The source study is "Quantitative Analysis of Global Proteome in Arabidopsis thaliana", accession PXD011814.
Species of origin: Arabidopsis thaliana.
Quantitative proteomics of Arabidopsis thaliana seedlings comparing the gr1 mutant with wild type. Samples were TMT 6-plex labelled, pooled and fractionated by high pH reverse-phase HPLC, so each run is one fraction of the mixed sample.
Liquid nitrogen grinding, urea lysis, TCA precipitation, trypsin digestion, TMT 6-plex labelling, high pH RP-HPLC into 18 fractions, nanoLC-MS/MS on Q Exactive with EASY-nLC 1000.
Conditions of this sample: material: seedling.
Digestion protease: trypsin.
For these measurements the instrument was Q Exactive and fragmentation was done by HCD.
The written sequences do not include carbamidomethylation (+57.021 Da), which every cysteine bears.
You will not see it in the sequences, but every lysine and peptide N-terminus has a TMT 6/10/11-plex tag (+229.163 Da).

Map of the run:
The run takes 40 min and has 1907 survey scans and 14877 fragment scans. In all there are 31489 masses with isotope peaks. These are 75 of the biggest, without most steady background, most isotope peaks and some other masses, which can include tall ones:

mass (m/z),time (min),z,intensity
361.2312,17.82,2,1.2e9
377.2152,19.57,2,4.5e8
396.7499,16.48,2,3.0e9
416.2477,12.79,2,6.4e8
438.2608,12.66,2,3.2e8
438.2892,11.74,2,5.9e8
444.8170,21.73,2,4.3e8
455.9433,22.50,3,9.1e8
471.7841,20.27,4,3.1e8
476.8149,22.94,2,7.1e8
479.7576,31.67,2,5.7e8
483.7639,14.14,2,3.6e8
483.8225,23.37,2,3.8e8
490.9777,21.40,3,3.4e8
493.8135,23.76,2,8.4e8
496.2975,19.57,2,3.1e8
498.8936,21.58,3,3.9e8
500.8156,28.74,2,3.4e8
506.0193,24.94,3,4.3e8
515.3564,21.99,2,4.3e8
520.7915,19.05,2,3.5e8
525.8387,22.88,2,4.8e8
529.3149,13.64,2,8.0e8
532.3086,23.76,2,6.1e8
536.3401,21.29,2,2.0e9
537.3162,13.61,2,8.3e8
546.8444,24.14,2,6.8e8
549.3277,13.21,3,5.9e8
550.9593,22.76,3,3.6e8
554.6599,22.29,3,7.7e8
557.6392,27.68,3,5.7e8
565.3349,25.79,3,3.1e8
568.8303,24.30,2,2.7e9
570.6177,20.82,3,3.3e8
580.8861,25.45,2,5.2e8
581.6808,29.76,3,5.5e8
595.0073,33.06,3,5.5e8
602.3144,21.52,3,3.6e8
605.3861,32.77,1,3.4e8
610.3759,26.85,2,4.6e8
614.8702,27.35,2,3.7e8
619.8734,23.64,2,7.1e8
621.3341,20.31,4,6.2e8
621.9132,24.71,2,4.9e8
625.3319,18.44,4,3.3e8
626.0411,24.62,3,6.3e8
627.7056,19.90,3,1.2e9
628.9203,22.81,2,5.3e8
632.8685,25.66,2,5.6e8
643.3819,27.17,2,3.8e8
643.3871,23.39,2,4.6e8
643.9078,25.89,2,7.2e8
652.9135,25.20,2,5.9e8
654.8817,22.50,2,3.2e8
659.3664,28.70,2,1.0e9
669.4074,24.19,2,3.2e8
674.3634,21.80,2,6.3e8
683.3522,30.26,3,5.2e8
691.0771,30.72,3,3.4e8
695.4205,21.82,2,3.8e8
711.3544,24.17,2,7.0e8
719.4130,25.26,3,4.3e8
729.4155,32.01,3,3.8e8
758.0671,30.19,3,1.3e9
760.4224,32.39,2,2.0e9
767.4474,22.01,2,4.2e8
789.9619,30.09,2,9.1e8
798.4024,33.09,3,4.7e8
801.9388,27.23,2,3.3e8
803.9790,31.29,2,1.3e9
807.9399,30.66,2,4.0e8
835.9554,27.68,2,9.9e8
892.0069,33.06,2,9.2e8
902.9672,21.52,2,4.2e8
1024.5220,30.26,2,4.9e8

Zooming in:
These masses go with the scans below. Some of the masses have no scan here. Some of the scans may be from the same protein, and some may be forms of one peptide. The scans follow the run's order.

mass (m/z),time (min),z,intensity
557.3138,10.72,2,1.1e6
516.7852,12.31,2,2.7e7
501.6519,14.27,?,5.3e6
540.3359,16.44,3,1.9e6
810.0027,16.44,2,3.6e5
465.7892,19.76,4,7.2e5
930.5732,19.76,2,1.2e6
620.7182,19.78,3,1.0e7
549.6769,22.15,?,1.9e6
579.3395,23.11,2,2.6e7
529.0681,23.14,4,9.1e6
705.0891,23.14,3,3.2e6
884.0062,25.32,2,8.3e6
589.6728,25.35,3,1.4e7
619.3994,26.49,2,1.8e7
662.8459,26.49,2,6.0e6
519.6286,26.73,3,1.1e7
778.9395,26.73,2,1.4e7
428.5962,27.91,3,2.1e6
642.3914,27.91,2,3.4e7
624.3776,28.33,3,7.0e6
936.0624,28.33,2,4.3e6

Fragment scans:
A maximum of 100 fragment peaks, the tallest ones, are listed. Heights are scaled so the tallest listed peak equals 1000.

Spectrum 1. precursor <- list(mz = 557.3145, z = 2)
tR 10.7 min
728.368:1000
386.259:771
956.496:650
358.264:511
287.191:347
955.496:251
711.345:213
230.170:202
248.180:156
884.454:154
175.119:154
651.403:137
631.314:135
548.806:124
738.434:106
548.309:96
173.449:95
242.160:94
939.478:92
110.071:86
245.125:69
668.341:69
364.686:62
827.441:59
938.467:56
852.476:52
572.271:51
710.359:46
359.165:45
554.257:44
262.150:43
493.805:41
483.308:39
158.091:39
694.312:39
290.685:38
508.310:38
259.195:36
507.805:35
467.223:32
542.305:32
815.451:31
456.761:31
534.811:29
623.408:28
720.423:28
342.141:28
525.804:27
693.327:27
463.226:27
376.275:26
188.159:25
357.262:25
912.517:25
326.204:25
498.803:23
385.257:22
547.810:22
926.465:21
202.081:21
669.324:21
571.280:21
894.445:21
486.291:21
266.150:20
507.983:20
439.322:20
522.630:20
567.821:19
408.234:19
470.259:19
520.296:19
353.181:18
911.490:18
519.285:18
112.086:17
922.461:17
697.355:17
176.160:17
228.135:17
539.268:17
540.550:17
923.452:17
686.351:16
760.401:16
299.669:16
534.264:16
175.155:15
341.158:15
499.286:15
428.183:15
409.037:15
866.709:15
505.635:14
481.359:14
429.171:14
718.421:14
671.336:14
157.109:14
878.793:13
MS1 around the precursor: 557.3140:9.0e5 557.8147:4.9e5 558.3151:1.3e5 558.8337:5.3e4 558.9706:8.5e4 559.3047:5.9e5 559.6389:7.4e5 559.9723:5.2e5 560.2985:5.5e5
Ions assigned: 175.119 y1, 262.150 y2, 463.226 y4, 534.264 y5, 631.314 y6, 728.368 y7, 364.686 y7++, 827.441 y8, 287.191 b1, 386.259 b2, 483.308 b3, 651.403 b5, 738.434 b6, 852.476 b7, 157.109 y1-H2O, 158.091 y1-NH3, 245.125 y2-NH3, 359.165 y3-NH3, 710.359 y7-H2O, 711.345 y7-NH3, 720.423 b6-H2O, 259.195 a1, 358.264 a2, 623.408 a5, 548.309 prec-H2O++, 548.806 prec-NH3++, 202.081 internal SN, 266.150 internal PPA, 353.181 internal PPAS, 467.223 internal PPASN, 554.257 internal PPASNS, 112.086 R-NH3 immonium, 230.170 whole tag
Sequence: GVPPASNSR
Assignment confidence: 99%

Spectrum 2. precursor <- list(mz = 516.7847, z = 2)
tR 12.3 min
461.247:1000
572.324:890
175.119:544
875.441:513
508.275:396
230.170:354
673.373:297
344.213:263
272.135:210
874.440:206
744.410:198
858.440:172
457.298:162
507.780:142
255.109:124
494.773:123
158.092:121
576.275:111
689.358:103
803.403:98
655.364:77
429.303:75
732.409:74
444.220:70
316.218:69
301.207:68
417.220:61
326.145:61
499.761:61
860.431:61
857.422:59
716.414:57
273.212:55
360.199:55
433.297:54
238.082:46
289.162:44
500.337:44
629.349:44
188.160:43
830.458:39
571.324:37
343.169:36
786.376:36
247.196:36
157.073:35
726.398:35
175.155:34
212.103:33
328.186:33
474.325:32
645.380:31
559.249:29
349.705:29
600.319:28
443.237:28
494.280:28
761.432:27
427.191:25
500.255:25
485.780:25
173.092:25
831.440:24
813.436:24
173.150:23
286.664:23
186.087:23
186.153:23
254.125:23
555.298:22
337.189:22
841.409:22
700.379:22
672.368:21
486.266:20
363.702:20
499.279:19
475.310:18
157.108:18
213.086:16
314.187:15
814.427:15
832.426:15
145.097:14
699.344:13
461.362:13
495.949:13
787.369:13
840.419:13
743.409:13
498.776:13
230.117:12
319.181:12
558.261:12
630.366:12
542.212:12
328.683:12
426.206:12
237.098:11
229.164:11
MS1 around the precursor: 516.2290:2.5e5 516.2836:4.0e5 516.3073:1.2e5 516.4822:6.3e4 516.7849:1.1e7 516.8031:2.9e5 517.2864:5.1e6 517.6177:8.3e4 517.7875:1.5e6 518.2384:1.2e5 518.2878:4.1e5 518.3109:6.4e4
Ions assigned: 175.119 y1, 289.162 y2, 360.199 y3, 461.247 y4, 576.275 y5, 689.358 y6, 344.213 b1, 457.298 b2, 572.324 b3, 673.373 b4, 744.410 b5, 157.108 y1-H2O, 158.092 y1-NH3, 272.135 y2-NH3, 343.169 y3-NH3, 443.237 y4-H2O, 444.220 y4-NH3, 558.261 y5-H2O, 559.249 y5-NH3, 555.298 b3-NH3, 655.364 b4-H2O, 726.398 b5-H2O, 316.218 a1, 429.303 a2, 645.380 a4, 716.414 a5, 507.780 prec-H2O++, 508.275 prec-NH3++, 145.097 internal TA-CO, 173.092 internal TA, 186.087 internal AN, 230.170 whole tag
Sequence: NLDTANR
Assignment confidence: 99%

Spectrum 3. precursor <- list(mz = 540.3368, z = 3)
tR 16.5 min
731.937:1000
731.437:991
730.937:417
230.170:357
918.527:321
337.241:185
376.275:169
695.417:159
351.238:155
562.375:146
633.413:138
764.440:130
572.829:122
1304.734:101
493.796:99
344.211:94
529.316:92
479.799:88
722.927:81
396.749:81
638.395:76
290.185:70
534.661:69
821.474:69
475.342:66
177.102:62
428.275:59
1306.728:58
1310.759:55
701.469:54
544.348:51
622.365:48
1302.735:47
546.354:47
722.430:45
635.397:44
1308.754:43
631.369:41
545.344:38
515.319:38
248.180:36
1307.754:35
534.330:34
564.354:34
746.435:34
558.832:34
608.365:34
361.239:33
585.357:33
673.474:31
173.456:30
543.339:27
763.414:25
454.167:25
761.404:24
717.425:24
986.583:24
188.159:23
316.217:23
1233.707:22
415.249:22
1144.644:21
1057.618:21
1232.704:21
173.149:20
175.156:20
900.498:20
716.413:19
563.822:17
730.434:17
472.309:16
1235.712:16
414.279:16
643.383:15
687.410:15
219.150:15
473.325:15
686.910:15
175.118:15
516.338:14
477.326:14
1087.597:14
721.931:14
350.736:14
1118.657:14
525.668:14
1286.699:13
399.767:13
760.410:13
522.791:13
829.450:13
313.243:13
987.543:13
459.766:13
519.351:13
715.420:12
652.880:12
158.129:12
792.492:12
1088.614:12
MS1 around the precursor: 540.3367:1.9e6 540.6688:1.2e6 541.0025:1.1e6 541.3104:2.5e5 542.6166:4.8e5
Ions assigned: 376.275 y1, 475.342 y2, 562.375 y3, 633.413 y4, 821.474 y6, 918.527 y7, 459.766 y7++, 638.395 y8++, 344.211 b1, 701.469 b2, 351.238 b2++, 399.767 b3++, 428.275 b4++, 986.583 b5, 493.796 b5++, 1057.618 b6, 529.316 b6++, 1144.644 b7, 572.829 b7++, 622.365 b8++, 545.344 y3-NH3, 746.435 y5-H2O, 563.822 b7-H2O++, 316.217 a1, 673.474 a2, 534.330 prec-H2O+++, 534.661 prec-NH3+++, 230.170 whole tag
Sequence: NKPGMASVK
Assignment confidence: 99%

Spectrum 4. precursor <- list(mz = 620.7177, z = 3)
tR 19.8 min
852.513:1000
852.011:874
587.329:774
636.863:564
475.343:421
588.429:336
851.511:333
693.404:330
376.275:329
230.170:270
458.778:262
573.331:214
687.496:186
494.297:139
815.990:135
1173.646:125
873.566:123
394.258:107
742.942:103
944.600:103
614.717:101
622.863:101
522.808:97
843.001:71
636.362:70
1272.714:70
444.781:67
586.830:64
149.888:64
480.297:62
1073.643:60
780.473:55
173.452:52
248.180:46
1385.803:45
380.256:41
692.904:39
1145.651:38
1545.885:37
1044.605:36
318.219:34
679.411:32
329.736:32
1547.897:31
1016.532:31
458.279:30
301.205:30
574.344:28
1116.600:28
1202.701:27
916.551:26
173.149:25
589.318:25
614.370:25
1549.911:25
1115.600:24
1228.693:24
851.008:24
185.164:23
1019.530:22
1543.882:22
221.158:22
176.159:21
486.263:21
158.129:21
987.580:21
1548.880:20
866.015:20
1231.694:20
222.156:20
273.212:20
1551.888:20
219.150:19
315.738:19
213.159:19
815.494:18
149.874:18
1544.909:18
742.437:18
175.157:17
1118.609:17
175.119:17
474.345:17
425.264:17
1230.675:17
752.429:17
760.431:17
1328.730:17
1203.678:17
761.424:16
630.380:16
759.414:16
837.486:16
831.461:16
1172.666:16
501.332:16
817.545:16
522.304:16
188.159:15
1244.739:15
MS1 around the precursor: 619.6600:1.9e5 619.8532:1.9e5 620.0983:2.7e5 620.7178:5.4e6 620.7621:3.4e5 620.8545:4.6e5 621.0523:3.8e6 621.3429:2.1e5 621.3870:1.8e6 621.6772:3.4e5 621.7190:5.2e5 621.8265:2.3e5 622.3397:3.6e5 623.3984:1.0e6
Ions assigned: 376.275 y1, 475.343 y2, 588.429 y3, 687.496 y4, 873.566 y6, 944.600 y7, 1073.643 y8, 780.473 y10++, 301.205 b1, 329.736 b2++, 394.258 b3++, 916.551 b4, 458.778 b4++, 987.580 b5, 494.297 b5++, 1044.605 b6, 522.808 b6++, 1173.646 b7, 587.329 b7++, 1272.714 b8, 636.863 b8++, 1385.803 b9, 693.404 b9++, 742.942 b10++, 273.212 a1, 1145.651 a7, 614.717 prec-H2O+++, 185.164 internal VI-CO, 213.159 internal VI, 230.170 whole tag
Sequence: AKEEAGEVIVK
Assignment confidence: 99%

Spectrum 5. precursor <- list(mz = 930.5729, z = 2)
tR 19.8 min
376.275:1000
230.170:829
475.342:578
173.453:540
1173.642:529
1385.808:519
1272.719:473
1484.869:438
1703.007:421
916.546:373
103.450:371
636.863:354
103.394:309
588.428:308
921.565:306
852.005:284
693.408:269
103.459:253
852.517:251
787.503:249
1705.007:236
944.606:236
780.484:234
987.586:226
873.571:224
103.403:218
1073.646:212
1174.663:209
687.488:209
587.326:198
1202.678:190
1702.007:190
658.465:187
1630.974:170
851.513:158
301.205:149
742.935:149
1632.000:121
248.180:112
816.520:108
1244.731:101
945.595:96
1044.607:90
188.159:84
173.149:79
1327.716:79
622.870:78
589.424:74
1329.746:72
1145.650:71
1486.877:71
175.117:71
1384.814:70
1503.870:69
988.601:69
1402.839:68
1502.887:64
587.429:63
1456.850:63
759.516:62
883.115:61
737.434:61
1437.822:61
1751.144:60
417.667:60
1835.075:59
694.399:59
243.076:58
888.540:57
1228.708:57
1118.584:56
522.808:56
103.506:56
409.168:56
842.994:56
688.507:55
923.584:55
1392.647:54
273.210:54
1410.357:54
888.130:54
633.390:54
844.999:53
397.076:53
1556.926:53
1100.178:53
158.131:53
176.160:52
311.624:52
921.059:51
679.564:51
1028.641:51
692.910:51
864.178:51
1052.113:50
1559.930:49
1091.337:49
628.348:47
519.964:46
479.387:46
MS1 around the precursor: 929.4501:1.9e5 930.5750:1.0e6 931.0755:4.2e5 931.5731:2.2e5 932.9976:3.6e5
Same neutral mass as scan 4, in a different charge state and at about the same time. Recurring here: scan 4's y1, y2, y3, y4, y6, y7, y8 and y10++.
Ions assigned: 376.275 y1, 475.342 y2, 588.428 y3, 687.488 y4, 873.571 y6, 944.606 y7, 1073.646 y8, 1202.678 y9, 1559.930 y10, 780.484 y10++, 301.205 b1, 658.465 b2, 787.503 b3, 916.546 b4, 987.586 b5, 1044.607 b6, 522.808 b6++, 1173.642 b7, 587.326 b7++, 1272.719 b8, 636.863 b8++, 1385.808 b9, 693.408 b9++, 1484.869 b10, 742.935 b10++, 628.348 b8-NH3++, 273.210 a1, 759.516 a3, 1145.650 a7, 921.565 prec-H2O++, 230.170 whole tag
Sequence: AKEEAGEVIVK
Assignment confidence: 99%

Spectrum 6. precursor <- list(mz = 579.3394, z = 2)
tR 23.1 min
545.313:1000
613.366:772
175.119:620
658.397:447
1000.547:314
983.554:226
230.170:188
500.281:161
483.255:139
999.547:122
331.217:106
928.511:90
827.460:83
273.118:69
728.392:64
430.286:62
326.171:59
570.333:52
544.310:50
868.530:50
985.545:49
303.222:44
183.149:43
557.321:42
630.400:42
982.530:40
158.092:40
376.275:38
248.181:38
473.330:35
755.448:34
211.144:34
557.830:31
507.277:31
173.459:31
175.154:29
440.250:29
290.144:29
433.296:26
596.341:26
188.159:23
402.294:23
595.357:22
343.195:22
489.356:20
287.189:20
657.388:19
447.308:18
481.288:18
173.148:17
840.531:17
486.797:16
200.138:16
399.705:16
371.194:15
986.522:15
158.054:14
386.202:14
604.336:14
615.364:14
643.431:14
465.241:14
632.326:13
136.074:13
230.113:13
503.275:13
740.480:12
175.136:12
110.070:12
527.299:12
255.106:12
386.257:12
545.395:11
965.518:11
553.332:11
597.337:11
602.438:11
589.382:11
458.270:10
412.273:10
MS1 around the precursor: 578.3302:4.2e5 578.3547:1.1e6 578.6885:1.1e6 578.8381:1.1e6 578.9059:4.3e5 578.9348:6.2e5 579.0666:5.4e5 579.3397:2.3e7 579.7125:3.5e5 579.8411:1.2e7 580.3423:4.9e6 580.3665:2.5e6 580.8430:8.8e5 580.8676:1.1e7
Ions assigned: 175.119 y1, 290.144 y2, 500.281 y4, 613.366 y5, 728.392 y6, 827.460 y7, 331.217 b1, 430.286 b2, 545.313 b3, 658.397 b4, 755.448 b5, 868.530 b6, 983.554 b7, 158.092 y1-NH3, 273.118 y2-NH3, 386.202 y3-NH3, 483.255 y4-NH3, 595.357 y5-H2O, 596.341 y5-NH3, 412.273 b2-H2O, 527.299 b3-H2O, 303.222 a1, 402.294 a2, 630.400 a4, 570.333 prec-H2O++, 183.149 internal IP-CO, 211.144 internal IP, 326.171 internal DIP, 230.170 whole tag
Sequence: TVDIPLDR
Assignment confidence: 99%

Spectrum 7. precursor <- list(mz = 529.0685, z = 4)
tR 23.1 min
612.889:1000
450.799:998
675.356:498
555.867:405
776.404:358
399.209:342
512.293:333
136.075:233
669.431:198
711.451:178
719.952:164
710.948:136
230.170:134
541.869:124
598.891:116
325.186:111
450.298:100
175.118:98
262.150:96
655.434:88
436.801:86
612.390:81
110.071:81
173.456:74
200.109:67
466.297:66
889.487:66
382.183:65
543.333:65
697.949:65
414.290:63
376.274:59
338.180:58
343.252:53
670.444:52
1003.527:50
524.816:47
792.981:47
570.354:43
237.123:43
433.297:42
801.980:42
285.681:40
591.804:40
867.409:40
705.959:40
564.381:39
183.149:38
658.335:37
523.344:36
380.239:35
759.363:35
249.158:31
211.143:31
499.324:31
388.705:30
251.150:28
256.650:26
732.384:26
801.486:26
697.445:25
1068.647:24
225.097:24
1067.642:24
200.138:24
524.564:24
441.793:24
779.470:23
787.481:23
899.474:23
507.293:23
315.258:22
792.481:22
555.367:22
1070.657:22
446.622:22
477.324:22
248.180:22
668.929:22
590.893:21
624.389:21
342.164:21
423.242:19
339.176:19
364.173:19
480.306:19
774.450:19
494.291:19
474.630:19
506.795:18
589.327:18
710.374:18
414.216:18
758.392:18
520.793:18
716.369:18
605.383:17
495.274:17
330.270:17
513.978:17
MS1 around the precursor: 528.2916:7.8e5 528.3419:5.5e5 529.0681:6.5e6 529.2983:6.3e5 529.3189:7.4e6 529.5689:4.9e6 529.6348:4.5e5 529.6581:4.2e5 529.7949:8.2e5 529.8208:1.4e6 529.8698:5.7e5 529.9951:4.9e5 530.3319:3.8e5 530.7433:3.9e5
Ions assigned: 175.118 y1, 262.150 y2, 399.209 y3, 200.109 y3++, 512.293 y4, 256.650 y4++, 675.356 y5, 338.180 y5++, 776.404 y6, 388.705 y6++, 889.487 y7, 1003.527 y8, 343.252 b1, 414.290 b2, 543.333 b3, 450.799 b4++, 499.324 b5++, 555.867 b6++, 612.889 b7++, 669.431 b8++, 719.952 b9++, 801.486 b10++, 382.183 y3-NH3, 658.335 y5-NH3, 758.392 y6-H2O, 441.793 b4-H2O++, 710.948 b9-H2O++, 792.481 b10-H2O++, 315.258 a1, 524.564 prec-H2O++++, 524.816 prec-NH3++++, 183.149 internal PL-CO, 211.143 internal PL, 225.097 internal HS, 251.150 internal IH, 325.186 internal PLN, 697.445 internal EKPL, 110.071 H immonium, 136.075 Y immonium, 230.170 whole tag, 711.451 b9-H2O++ M+1
Sequence: IAEKPLNLTYIHSR
Assignment confidence: 99%

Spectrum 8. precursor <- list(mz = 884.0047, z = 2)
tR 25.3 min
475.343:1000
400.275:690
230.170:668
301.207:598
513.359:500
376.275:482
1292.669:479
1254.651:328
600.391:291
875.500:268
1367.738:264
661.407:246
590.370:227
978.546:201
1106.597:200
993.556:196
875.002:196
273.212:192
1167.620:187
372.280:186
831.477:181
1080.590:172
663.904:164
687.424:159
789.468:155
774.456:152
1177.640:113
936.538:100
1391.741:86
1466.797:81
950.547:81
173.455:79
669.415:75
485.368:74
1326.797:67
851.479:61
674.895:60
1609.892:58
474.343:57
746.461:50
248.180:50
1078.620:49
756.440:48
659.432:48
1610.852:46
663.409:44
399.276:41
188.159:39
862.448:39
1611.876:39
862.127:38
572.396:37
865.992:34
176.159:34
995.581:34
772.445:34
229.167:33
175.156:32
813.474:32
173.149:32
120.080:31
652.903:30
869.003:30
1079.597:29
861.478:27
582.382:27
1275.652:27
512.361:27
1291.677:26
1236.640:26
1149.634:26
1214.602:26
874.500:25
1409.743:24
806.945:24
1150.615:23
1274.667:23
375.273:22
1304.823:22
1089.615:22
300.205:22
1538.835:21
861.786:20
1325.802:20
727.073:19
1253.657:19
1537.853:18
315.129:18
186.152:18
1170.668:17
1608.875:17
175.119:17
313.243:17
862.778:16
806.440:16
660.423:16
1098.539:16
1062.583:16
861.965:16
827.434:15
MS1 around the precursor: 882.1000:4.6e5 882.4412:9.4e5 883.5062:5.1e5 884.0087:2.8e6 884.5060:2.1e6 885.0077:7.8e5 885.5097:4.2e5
Ions assigned: 376.275 y1, 475.343 y2, 590.370 y3, 661.407 y4, 789.468 y5, 936.538 y6, 993.556 y7, 1080.590 y8, 1167.620 y9, 1254.651 y10, 1367.738 y11, 1466.797 y12, 301.207 b1, 400.275 b2, 513.359 b3, 600.391 b4, 687.424 b5, 774.456 b6, 831.477 b7, 978.546 b8, 1106.597 b9, 1177.640 b10, 1292.669 b11, 1391.741 b12, 772.445 y5-NH3, 1062.583 y8-H2O, 1236.640 y10-H2O, 582.382 b4-H2O, 669.415 b5-H2O, 756.440 b6-H2O, 1274.667 b11-H2O, 1275.652 b11-NH3, 273.212 a1, 372.280 a2, 485.368 a3, 572.396 a4, 659.432 a5, 746.461 a6, 950.547 a8, 875.002 prec-H2O++, 875.500 prec-NH3++, 315.129 internal QAD, 120.080 F immonium, 230.170 whole tag
Sequence: AVLSSSGFQADVK
Assignment confidence: 99%

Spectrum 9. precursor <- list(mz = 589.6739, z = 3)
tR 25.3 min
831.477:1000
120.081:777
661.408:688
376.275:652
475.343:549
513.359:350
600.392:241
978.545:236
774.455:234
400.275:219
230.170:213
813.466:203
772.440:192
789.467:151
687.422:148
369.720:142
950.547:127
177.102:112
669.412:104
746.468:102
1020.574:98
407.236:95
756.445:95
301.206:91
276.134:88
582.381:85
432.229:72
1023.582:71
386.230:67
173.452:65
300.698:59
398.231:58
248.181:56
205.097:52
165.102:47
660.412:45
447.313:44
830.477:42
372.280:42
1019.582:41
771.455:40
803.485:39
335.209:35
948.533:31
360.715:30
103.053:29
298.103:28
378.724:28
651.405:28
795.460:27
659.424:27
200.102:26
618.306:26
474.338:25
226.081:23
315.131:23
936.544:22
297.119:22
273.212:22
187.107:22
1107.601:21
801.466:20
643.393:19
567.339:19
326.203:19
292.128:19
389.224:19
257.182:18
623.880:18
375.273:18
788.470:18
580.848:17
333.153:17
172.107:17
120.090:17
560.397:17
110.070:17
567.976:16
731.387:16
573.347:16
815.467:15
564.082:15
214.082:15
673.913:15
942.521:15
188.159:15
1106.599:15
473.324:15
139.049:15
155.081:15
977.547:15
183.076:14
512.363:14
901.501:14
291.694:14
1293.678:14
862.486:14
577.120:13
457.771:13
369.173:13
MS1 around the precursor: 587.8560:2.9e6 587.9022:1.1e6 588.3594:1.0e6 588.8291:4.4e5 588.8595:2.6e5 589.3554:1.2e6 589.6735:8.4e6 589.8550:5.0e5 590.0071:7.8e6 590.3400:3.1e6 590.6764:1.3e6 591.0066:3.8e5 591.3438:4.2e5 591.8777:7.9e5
The same neutral mass as scan 8, in a different charge state and at about the same time. Recurring here: that scan's b6, b7, b8, b9, y1, y2, y4 and y5.
Ions assigned: 376.275 y1, 475.343 y2, 661.408 y4, 789.467 y5, 301.206 b1, 400.275 b2, 513.359 b3, 600.392 b4, 687.422 b5, 774.455 b6, 831.477 b7, 978.545 b8, 1106.599 b9, 573.347 y3-NH3, 643.393 y4-H2O, 771.455 y5-H2O, 772.440 y5-NH3, 386.230 y5-H2O++, 582.381 b4-H2O, 669.412 b5-H2O, 756.445 b6-H2O, 813.466 b7-H2O, 273.212 a1, 372.280 a2, 659.424 a5, 803.485 a7, 950.547 a8, 172.107 internal QA-CO, 177.102 internal GF-CO, 200.102 internal QA, 205.097 internal GF, 276.134 internal FQ, 292.128 internal SGF, 315.131 internal QAD, 333.153 internal GFQ, 120.081 F immonium, 230.170 whole tag
Sequence: AVLSSSGFQADVK
Assignment confidence: 99%

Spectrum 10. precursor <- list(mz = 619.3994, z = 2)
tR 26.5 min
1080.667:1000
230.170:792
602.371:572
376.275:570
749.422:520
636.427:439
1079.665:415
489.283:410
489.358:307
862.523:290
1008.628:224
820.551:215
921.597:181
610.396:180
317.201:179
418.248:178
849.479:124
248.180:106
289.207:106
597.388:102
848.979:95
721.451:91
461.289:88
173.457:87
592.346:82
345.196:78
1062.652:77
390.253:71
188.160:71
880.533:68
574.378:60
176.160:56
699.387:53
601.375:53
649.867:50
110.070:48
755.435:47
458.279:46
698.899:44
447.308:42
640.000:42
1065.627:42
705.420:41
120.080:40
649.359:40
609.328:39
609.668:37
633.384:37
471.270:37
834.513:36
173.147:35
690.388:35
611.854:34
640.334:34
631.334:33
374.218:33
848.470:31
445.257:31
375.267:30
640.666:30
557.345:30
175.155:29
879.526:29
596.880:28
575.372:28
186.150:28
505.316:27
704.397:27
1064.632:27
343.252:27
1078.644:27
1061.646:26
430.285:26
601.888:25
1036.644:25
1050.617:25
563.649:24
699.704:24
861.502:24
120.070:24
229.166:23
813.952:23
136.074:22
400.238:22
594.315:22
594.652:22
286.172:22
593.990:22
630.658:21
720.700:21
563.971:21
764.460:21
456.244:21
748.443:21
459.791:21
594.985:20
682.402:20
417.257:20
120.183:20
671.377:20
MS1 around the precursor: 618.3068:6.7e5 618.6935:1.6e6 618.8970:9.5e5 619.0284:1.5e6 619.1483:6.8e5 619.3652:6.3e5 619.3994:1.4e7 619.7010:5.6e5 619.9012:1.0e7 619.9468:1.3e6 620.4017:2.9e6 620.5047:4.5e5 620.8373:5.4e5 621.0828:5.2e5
Ions assigned: 376.275 y1, 489.358 y2, 636.427 y3, 820.551 y5, 921.597 y6, 317.201 b1, 418.248 b2, 489.283 b3, 602.371 b4, 862.523 b6, 400.238 b2-H2O, 471.270 b3-H2O, 289.207 a1, 390.253 a2, 461.289 a3, 574.378 a4, 610.396 prec-H2O++, 120.080 F immonium, 230.170 whole tag
Sequence: STALFIK
Assignment confidence: 98%

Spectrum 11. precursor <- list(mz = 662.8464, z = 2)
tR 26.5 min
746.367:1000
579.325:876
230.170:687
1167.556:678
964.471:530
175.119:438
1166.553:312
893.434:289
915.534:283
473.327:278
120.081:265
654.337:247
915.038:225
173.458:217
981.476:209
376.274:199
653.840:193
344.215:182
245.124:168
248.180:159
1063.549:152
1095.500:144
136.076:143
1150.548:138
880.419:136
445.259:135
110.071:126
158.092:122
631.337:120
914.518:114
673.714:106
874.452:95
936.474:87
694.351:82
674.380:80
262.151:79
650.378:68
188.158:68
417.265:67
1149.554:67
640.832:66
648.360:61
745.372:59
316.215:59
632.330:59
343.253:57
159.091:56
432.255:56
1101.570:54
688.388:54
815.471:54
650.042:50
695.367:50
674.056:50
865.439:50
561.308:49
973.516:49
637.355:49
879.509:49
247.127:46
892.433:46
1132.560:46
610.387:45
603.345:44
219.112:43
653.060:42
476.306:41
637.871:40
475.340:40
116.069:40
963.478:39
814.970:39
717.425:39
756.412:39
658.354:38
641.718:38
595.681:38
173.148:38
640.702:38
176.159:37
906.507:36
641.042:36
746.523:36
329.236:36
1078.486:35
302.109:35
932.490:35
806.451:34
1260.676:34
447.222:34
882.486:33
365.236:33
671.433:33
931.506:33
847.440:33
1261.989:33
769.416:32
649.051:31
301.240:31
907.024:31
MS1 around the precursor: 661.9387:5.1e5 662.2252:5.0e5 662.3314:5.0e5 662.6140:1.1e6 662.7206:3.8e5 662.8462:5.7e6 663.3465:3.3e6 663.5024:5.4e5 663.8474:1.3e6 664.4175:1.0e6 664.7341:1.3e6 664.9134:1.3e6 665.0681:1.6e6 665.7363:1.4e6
Ions assigned: 175.119 y1, 262.151 y2, 432.255 y4, 579.325 y5, 694.351 y6, 981.476 y8, 344.215 b1, 445.259 b2, 631.337 b3, 746.367 b4, 893.434 b5, 964.471 b6, 1063.549 b7, 158.092 y1-NH3, 245.124 y2-NH3, 561.308 y5-H2O, 1132.560 b8-H2O, 316.215 a1, 417.265 a2, 603.345 a3, 865.439 a5, 936.474 a6, 653.840 prec-H2O++, 654.337 prec-NH3++, 219.112 internal FA, 120.081 F immonium, 159.091 W immonium, 230.170 whole tag
Sequence: NTWDFAVSR
Assignment confidence: 99%

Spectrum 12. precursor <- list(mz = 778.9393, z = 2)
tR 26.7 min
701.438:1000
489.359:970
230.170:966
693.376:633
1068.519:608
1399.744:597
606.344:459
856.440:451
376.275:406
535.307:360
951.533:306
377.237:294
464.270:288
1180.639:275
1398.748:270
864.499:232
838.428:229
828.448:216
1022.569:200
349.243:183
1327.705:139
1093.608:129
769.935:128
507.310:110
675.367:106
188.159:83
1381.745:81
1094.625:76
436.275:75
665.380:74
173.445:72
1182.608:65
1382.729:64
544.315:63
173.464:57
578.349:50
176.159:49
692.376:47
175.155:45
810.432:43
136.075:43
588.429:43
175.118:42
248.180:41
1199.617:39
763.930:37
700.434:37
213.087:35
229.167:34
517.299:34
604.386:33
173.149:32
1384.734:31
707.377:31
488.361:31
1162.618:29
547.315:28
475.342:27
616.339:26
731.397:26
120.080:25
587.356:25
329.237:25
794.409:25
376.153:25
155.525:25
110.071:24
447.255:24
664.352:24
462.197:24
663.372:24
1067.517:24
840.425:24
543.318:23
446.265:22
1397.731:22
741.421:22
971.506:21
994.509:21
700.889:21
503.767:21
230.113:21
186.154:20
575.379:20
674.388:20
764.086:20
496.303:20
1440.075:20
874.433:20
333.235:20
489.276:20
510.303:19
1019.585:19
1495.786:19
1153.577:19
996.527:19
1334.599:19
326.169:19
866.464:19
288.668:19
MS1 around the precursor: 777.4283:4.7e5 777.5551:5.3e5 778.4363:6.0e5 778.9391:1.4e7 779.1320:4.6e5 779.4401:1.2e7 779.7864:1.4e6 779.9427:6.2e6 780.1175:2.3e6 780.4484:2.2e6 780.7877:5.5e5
Ions assigned: 376.275 y1, 489.359 y2, 604.386 y3, 701.438 y4, 864.499 y5, 951.533 y6, 1022.569 y7, 1093.608 y8, 1180.639 y9, 377.237 b1, 464.270 b2, 535.307 b3, 606.344 b4, 693.376 b5, 856.440 b6, 1068.519 b8, 587.356 y3-NH3, 1162.618 y9-H2O, 517.299 b3-H2O, 675.367 b5-H2O, 838.428 b6-H2O, 349.243 a1, 436.275 a2, 507.310 a3, 578.349 a4, 665.380 a5, 828.448 a6, 769.935 prec-H2O++, 213.087 internal PD, 230.113 internal SAA, 326.169 internal PDL, 120.080 F immonium, 136.075 Y immonium, 230.170 whole tag
Sequence: FSAASYPDLK
Assignment confidence: 99%

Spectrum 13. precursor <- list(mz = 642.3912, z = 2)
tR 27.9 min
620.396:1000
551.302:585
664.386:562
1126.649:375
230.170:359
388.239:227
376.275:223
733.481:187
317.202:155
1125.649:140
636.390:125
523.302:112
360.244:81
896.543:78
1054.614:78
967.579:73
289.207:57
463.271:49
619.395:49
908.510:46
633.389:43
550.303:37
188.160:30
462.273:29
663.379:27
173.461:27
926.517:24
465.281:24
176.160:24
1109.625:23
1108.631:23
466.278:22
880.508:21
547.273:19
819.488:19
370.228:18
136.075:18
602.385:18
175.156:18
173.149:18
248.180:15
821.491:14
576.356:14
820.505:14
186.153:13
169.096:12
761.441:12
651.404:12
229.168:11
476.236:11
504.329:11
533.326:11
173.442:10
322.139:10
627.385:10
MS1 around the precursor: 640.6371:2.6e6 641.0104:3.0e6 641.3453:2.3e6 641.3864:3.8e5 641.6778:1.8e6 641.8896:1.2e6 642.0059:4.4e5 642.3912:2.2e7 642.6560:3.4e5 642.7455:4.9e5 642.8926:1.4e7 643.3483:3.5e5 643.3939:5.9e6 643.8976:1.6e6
Ions assigned: 376.275 y1, 620.396 y3, 733.481 y4, 896.543 y5, 967.579 y6, 317.202 b1, 388.239 b2, 551.302 b3, 664.386 b4, 761.441 b5, 908.510 b6, 602.385 y3-H2O, 370.228 b2-H2O, 289.207 a1, 360.244 a2, 523.302 a3, 636.390 a4, 880.508 a6, 633.389 prec-H2O++, 136.075 Y immonium, 230.170 whole tag
Sequence: SAYLPFK
Assignment confidence: 99%

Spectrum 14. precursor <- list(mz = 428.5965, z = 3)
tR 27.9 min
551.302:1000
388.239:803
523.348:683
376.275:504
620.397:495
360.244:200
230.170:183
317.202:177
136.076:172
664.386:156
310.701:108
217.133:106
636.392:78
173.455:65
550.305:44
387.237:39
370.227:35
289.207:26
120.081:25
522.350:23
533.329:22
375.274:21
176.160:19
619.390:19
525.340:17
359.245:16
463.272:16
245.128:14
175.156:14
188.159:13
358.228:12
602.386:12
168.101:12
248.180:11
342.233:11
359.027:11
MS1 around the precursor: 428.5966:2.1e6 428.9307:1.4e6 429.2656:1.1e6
Same neutral mass as scan 13, in a different charge state and at about the same time. The peaks in common include scan 13's b1, b2, b3, b4, y1 and y3.
Ions assigned: 376.275 y1, 523.348 y2, 620.397 y3, 310.701 y3++, 317.202 b1, 388.239 b2, 551.302 b3, 664.386 b4, 359.245 y1-NH3, 602.386 y3-H2O, 370.227 b2-H2O, 289.207 a1, 360.244 a2, 636.392 a4, 217.133 internal PF-CO, 245.128 internal PF, 120.081 F immonium, 136.076 Y immonium, 230.170 whole tag
Sequence: SAYLPFK
Assignment confidence: 98%

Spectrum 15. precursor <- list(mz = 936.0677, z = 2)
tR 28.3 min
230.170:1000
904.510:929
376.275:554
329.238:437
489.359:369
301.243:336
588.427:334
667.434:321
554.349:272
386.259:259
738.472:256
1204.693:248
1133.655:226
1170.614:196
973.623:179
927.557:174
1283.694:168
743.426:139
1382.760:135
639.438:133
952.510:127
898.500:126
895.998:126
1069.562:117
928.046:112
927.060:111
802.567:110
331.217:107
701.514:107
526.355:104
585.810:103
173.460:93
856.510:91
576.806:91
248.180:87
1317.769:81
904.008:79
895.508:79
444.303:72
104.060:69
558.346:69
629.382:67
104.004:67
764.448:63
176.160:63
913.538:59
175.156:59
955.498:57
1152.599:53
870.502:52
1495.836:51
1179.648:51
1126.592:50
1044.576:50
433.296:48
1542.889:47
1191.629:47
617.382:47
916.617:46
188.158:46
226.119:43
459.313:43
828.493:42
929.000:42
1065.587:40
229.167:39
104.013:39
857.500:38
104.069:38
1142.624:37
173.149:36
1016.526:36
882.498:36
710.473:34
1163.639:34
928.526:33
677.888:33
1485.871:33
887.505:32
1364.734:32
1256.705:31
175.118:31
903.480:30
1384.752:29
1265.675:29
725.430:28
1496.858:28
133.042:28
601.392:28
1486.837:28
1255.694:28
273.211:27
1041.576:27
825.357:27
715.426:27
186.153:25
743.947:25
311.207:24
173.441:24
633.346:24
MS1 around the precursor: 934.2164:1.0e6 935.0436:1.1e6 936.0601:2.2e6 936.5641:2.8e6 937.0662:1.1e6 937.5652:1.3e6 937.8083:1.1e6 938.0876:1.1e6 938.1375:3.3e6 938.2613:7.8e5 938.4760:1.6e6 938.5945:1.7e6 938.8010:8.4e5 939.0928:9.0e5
Ions assigned: 376.275 y1, 489.359 y2, 588.427 y3, 701.514 y4, 802.567 y5, 973.623 y7, 1133.655 y8, 1204.693 y9, 1317.769 y10, 1485.871 y12, 1542.889 y13, 329.238 b1, 386.259 b2, 554.349 b4, 667.434 b5, 738.472 b6, 898.500 b7, 1069.562 b9, 1170.614 b10, 1283.694 b11, 1382.760 b12, 1495.836 b13, 1152.599 b10-H2O, 1265.675 b11-H2O, 301.243 a1, 526.355 a4, 639.438 a5, 710.473 a6, 870.502 a7, 1041.576 a9, 1142.624 a10, 1255.694 a11, 927.060 prec-H2O++, 927.557 prec-NH3++, 226.119 internal GPA, 133.042 C(cam) immonium, 230.170 whole tag, 1256.705 a11 M+1
Sequence: VGPALACGNTIVLK
Assignment confidence: 90%
Probable second peptide in the scan: TINANIGMFGTM[+15.9949]K (2+, m/z 936.51): 444.303 b2, 558.346 b3, 629.382 b4, 743.426 b5, 856.510 b6, 1044.576 b8

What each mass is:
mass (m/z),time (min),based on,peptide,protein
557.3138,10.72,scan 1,GVPPASNSR,SCAMP3
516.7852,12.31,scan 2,NLDTANR,ALDH2B4
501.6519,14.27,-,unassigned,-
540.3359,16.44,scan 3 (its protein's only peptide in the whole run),NKPGMASVK,MEE4 (rests on one peptide)
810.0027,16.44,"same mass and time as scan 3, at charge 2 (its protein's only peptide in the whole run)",NKPGMASVK,MEE4 (rests on one peptide)
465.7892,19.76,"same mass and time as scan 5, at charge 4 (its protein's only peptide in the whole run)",AKEEAGEVIVK,UGT74B1 (rests on one peptide)
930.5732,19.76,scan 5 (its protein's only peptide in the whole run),AKEEAGEVIVK,UGT74B1 (rests on one peptide)
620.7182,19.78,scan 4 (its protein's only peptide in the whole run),AKEEAGEVIVK,UGT74B1 (rests on one peptide)
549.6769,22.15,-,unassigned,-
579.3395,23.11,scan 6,TVDIPLDR,SCAMP3 (or a close relative)
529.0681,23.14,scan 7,IAEKPLNLTYIHSR,OEP24B
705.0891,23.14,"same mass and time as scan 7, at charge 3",IAEKPLNLTYIHSR,OEP24B
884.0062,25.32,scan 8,AVLSSSGFQADVK,PBF1
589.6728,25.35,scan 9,AVLSSSGFQADVK,PBF1
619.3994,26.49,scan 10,STALFIK,SCY1
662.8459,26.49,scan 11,NTWDFAVSR,OEP24B
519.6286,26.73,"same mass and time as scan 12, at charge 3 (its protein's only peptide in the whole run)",FSAASYPDLK,AHASS1 (rests on one peptide)
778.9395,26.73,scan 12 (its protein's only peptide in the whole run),FSAASYPDLK,AHASS1 (rests on one peptide)
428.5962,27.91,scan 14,SAYLPFK,SCY1
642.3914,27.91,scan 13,SAYLPFK,SCY1
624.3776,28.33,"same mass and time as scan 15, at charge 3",VGPALACGNTIVLK,ALDH2B4
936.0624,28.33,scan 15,VGPALACGNTIVLK,ALDH2B4

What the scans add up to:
- Scans 1 and 6: 2 peptides of Secretory carrier-associated membrane protein 3 (SCAMP3, Q9M5P2). These scans cover residues 24-32 and 48-55 of its 289 residues. 1 of the peptides could also come from a close relative.
- Scans 2 and 15: 2 peptides of Aldehyde dehydrogenase family 2 member B4, mitochondrial (ALDH2B4, Q9SU63). These scans cover residues 216-229 and 472-478 of its 538 residues.
- Scans 7 and 11: 2 peptides of Outer envelope pore protein 24B, chloroplastic (OEP24B, Q8H0Y1). These scans cover residues 80-93 and 146-154 of its 213 residues.
- Scans 10, 13 and 14: 2 peptides of Preprotein translocase subunit SCY1, chloroplastic (SCY1, Q38885). These scans cover residues 373-379 and 468-474 of its 551 residues.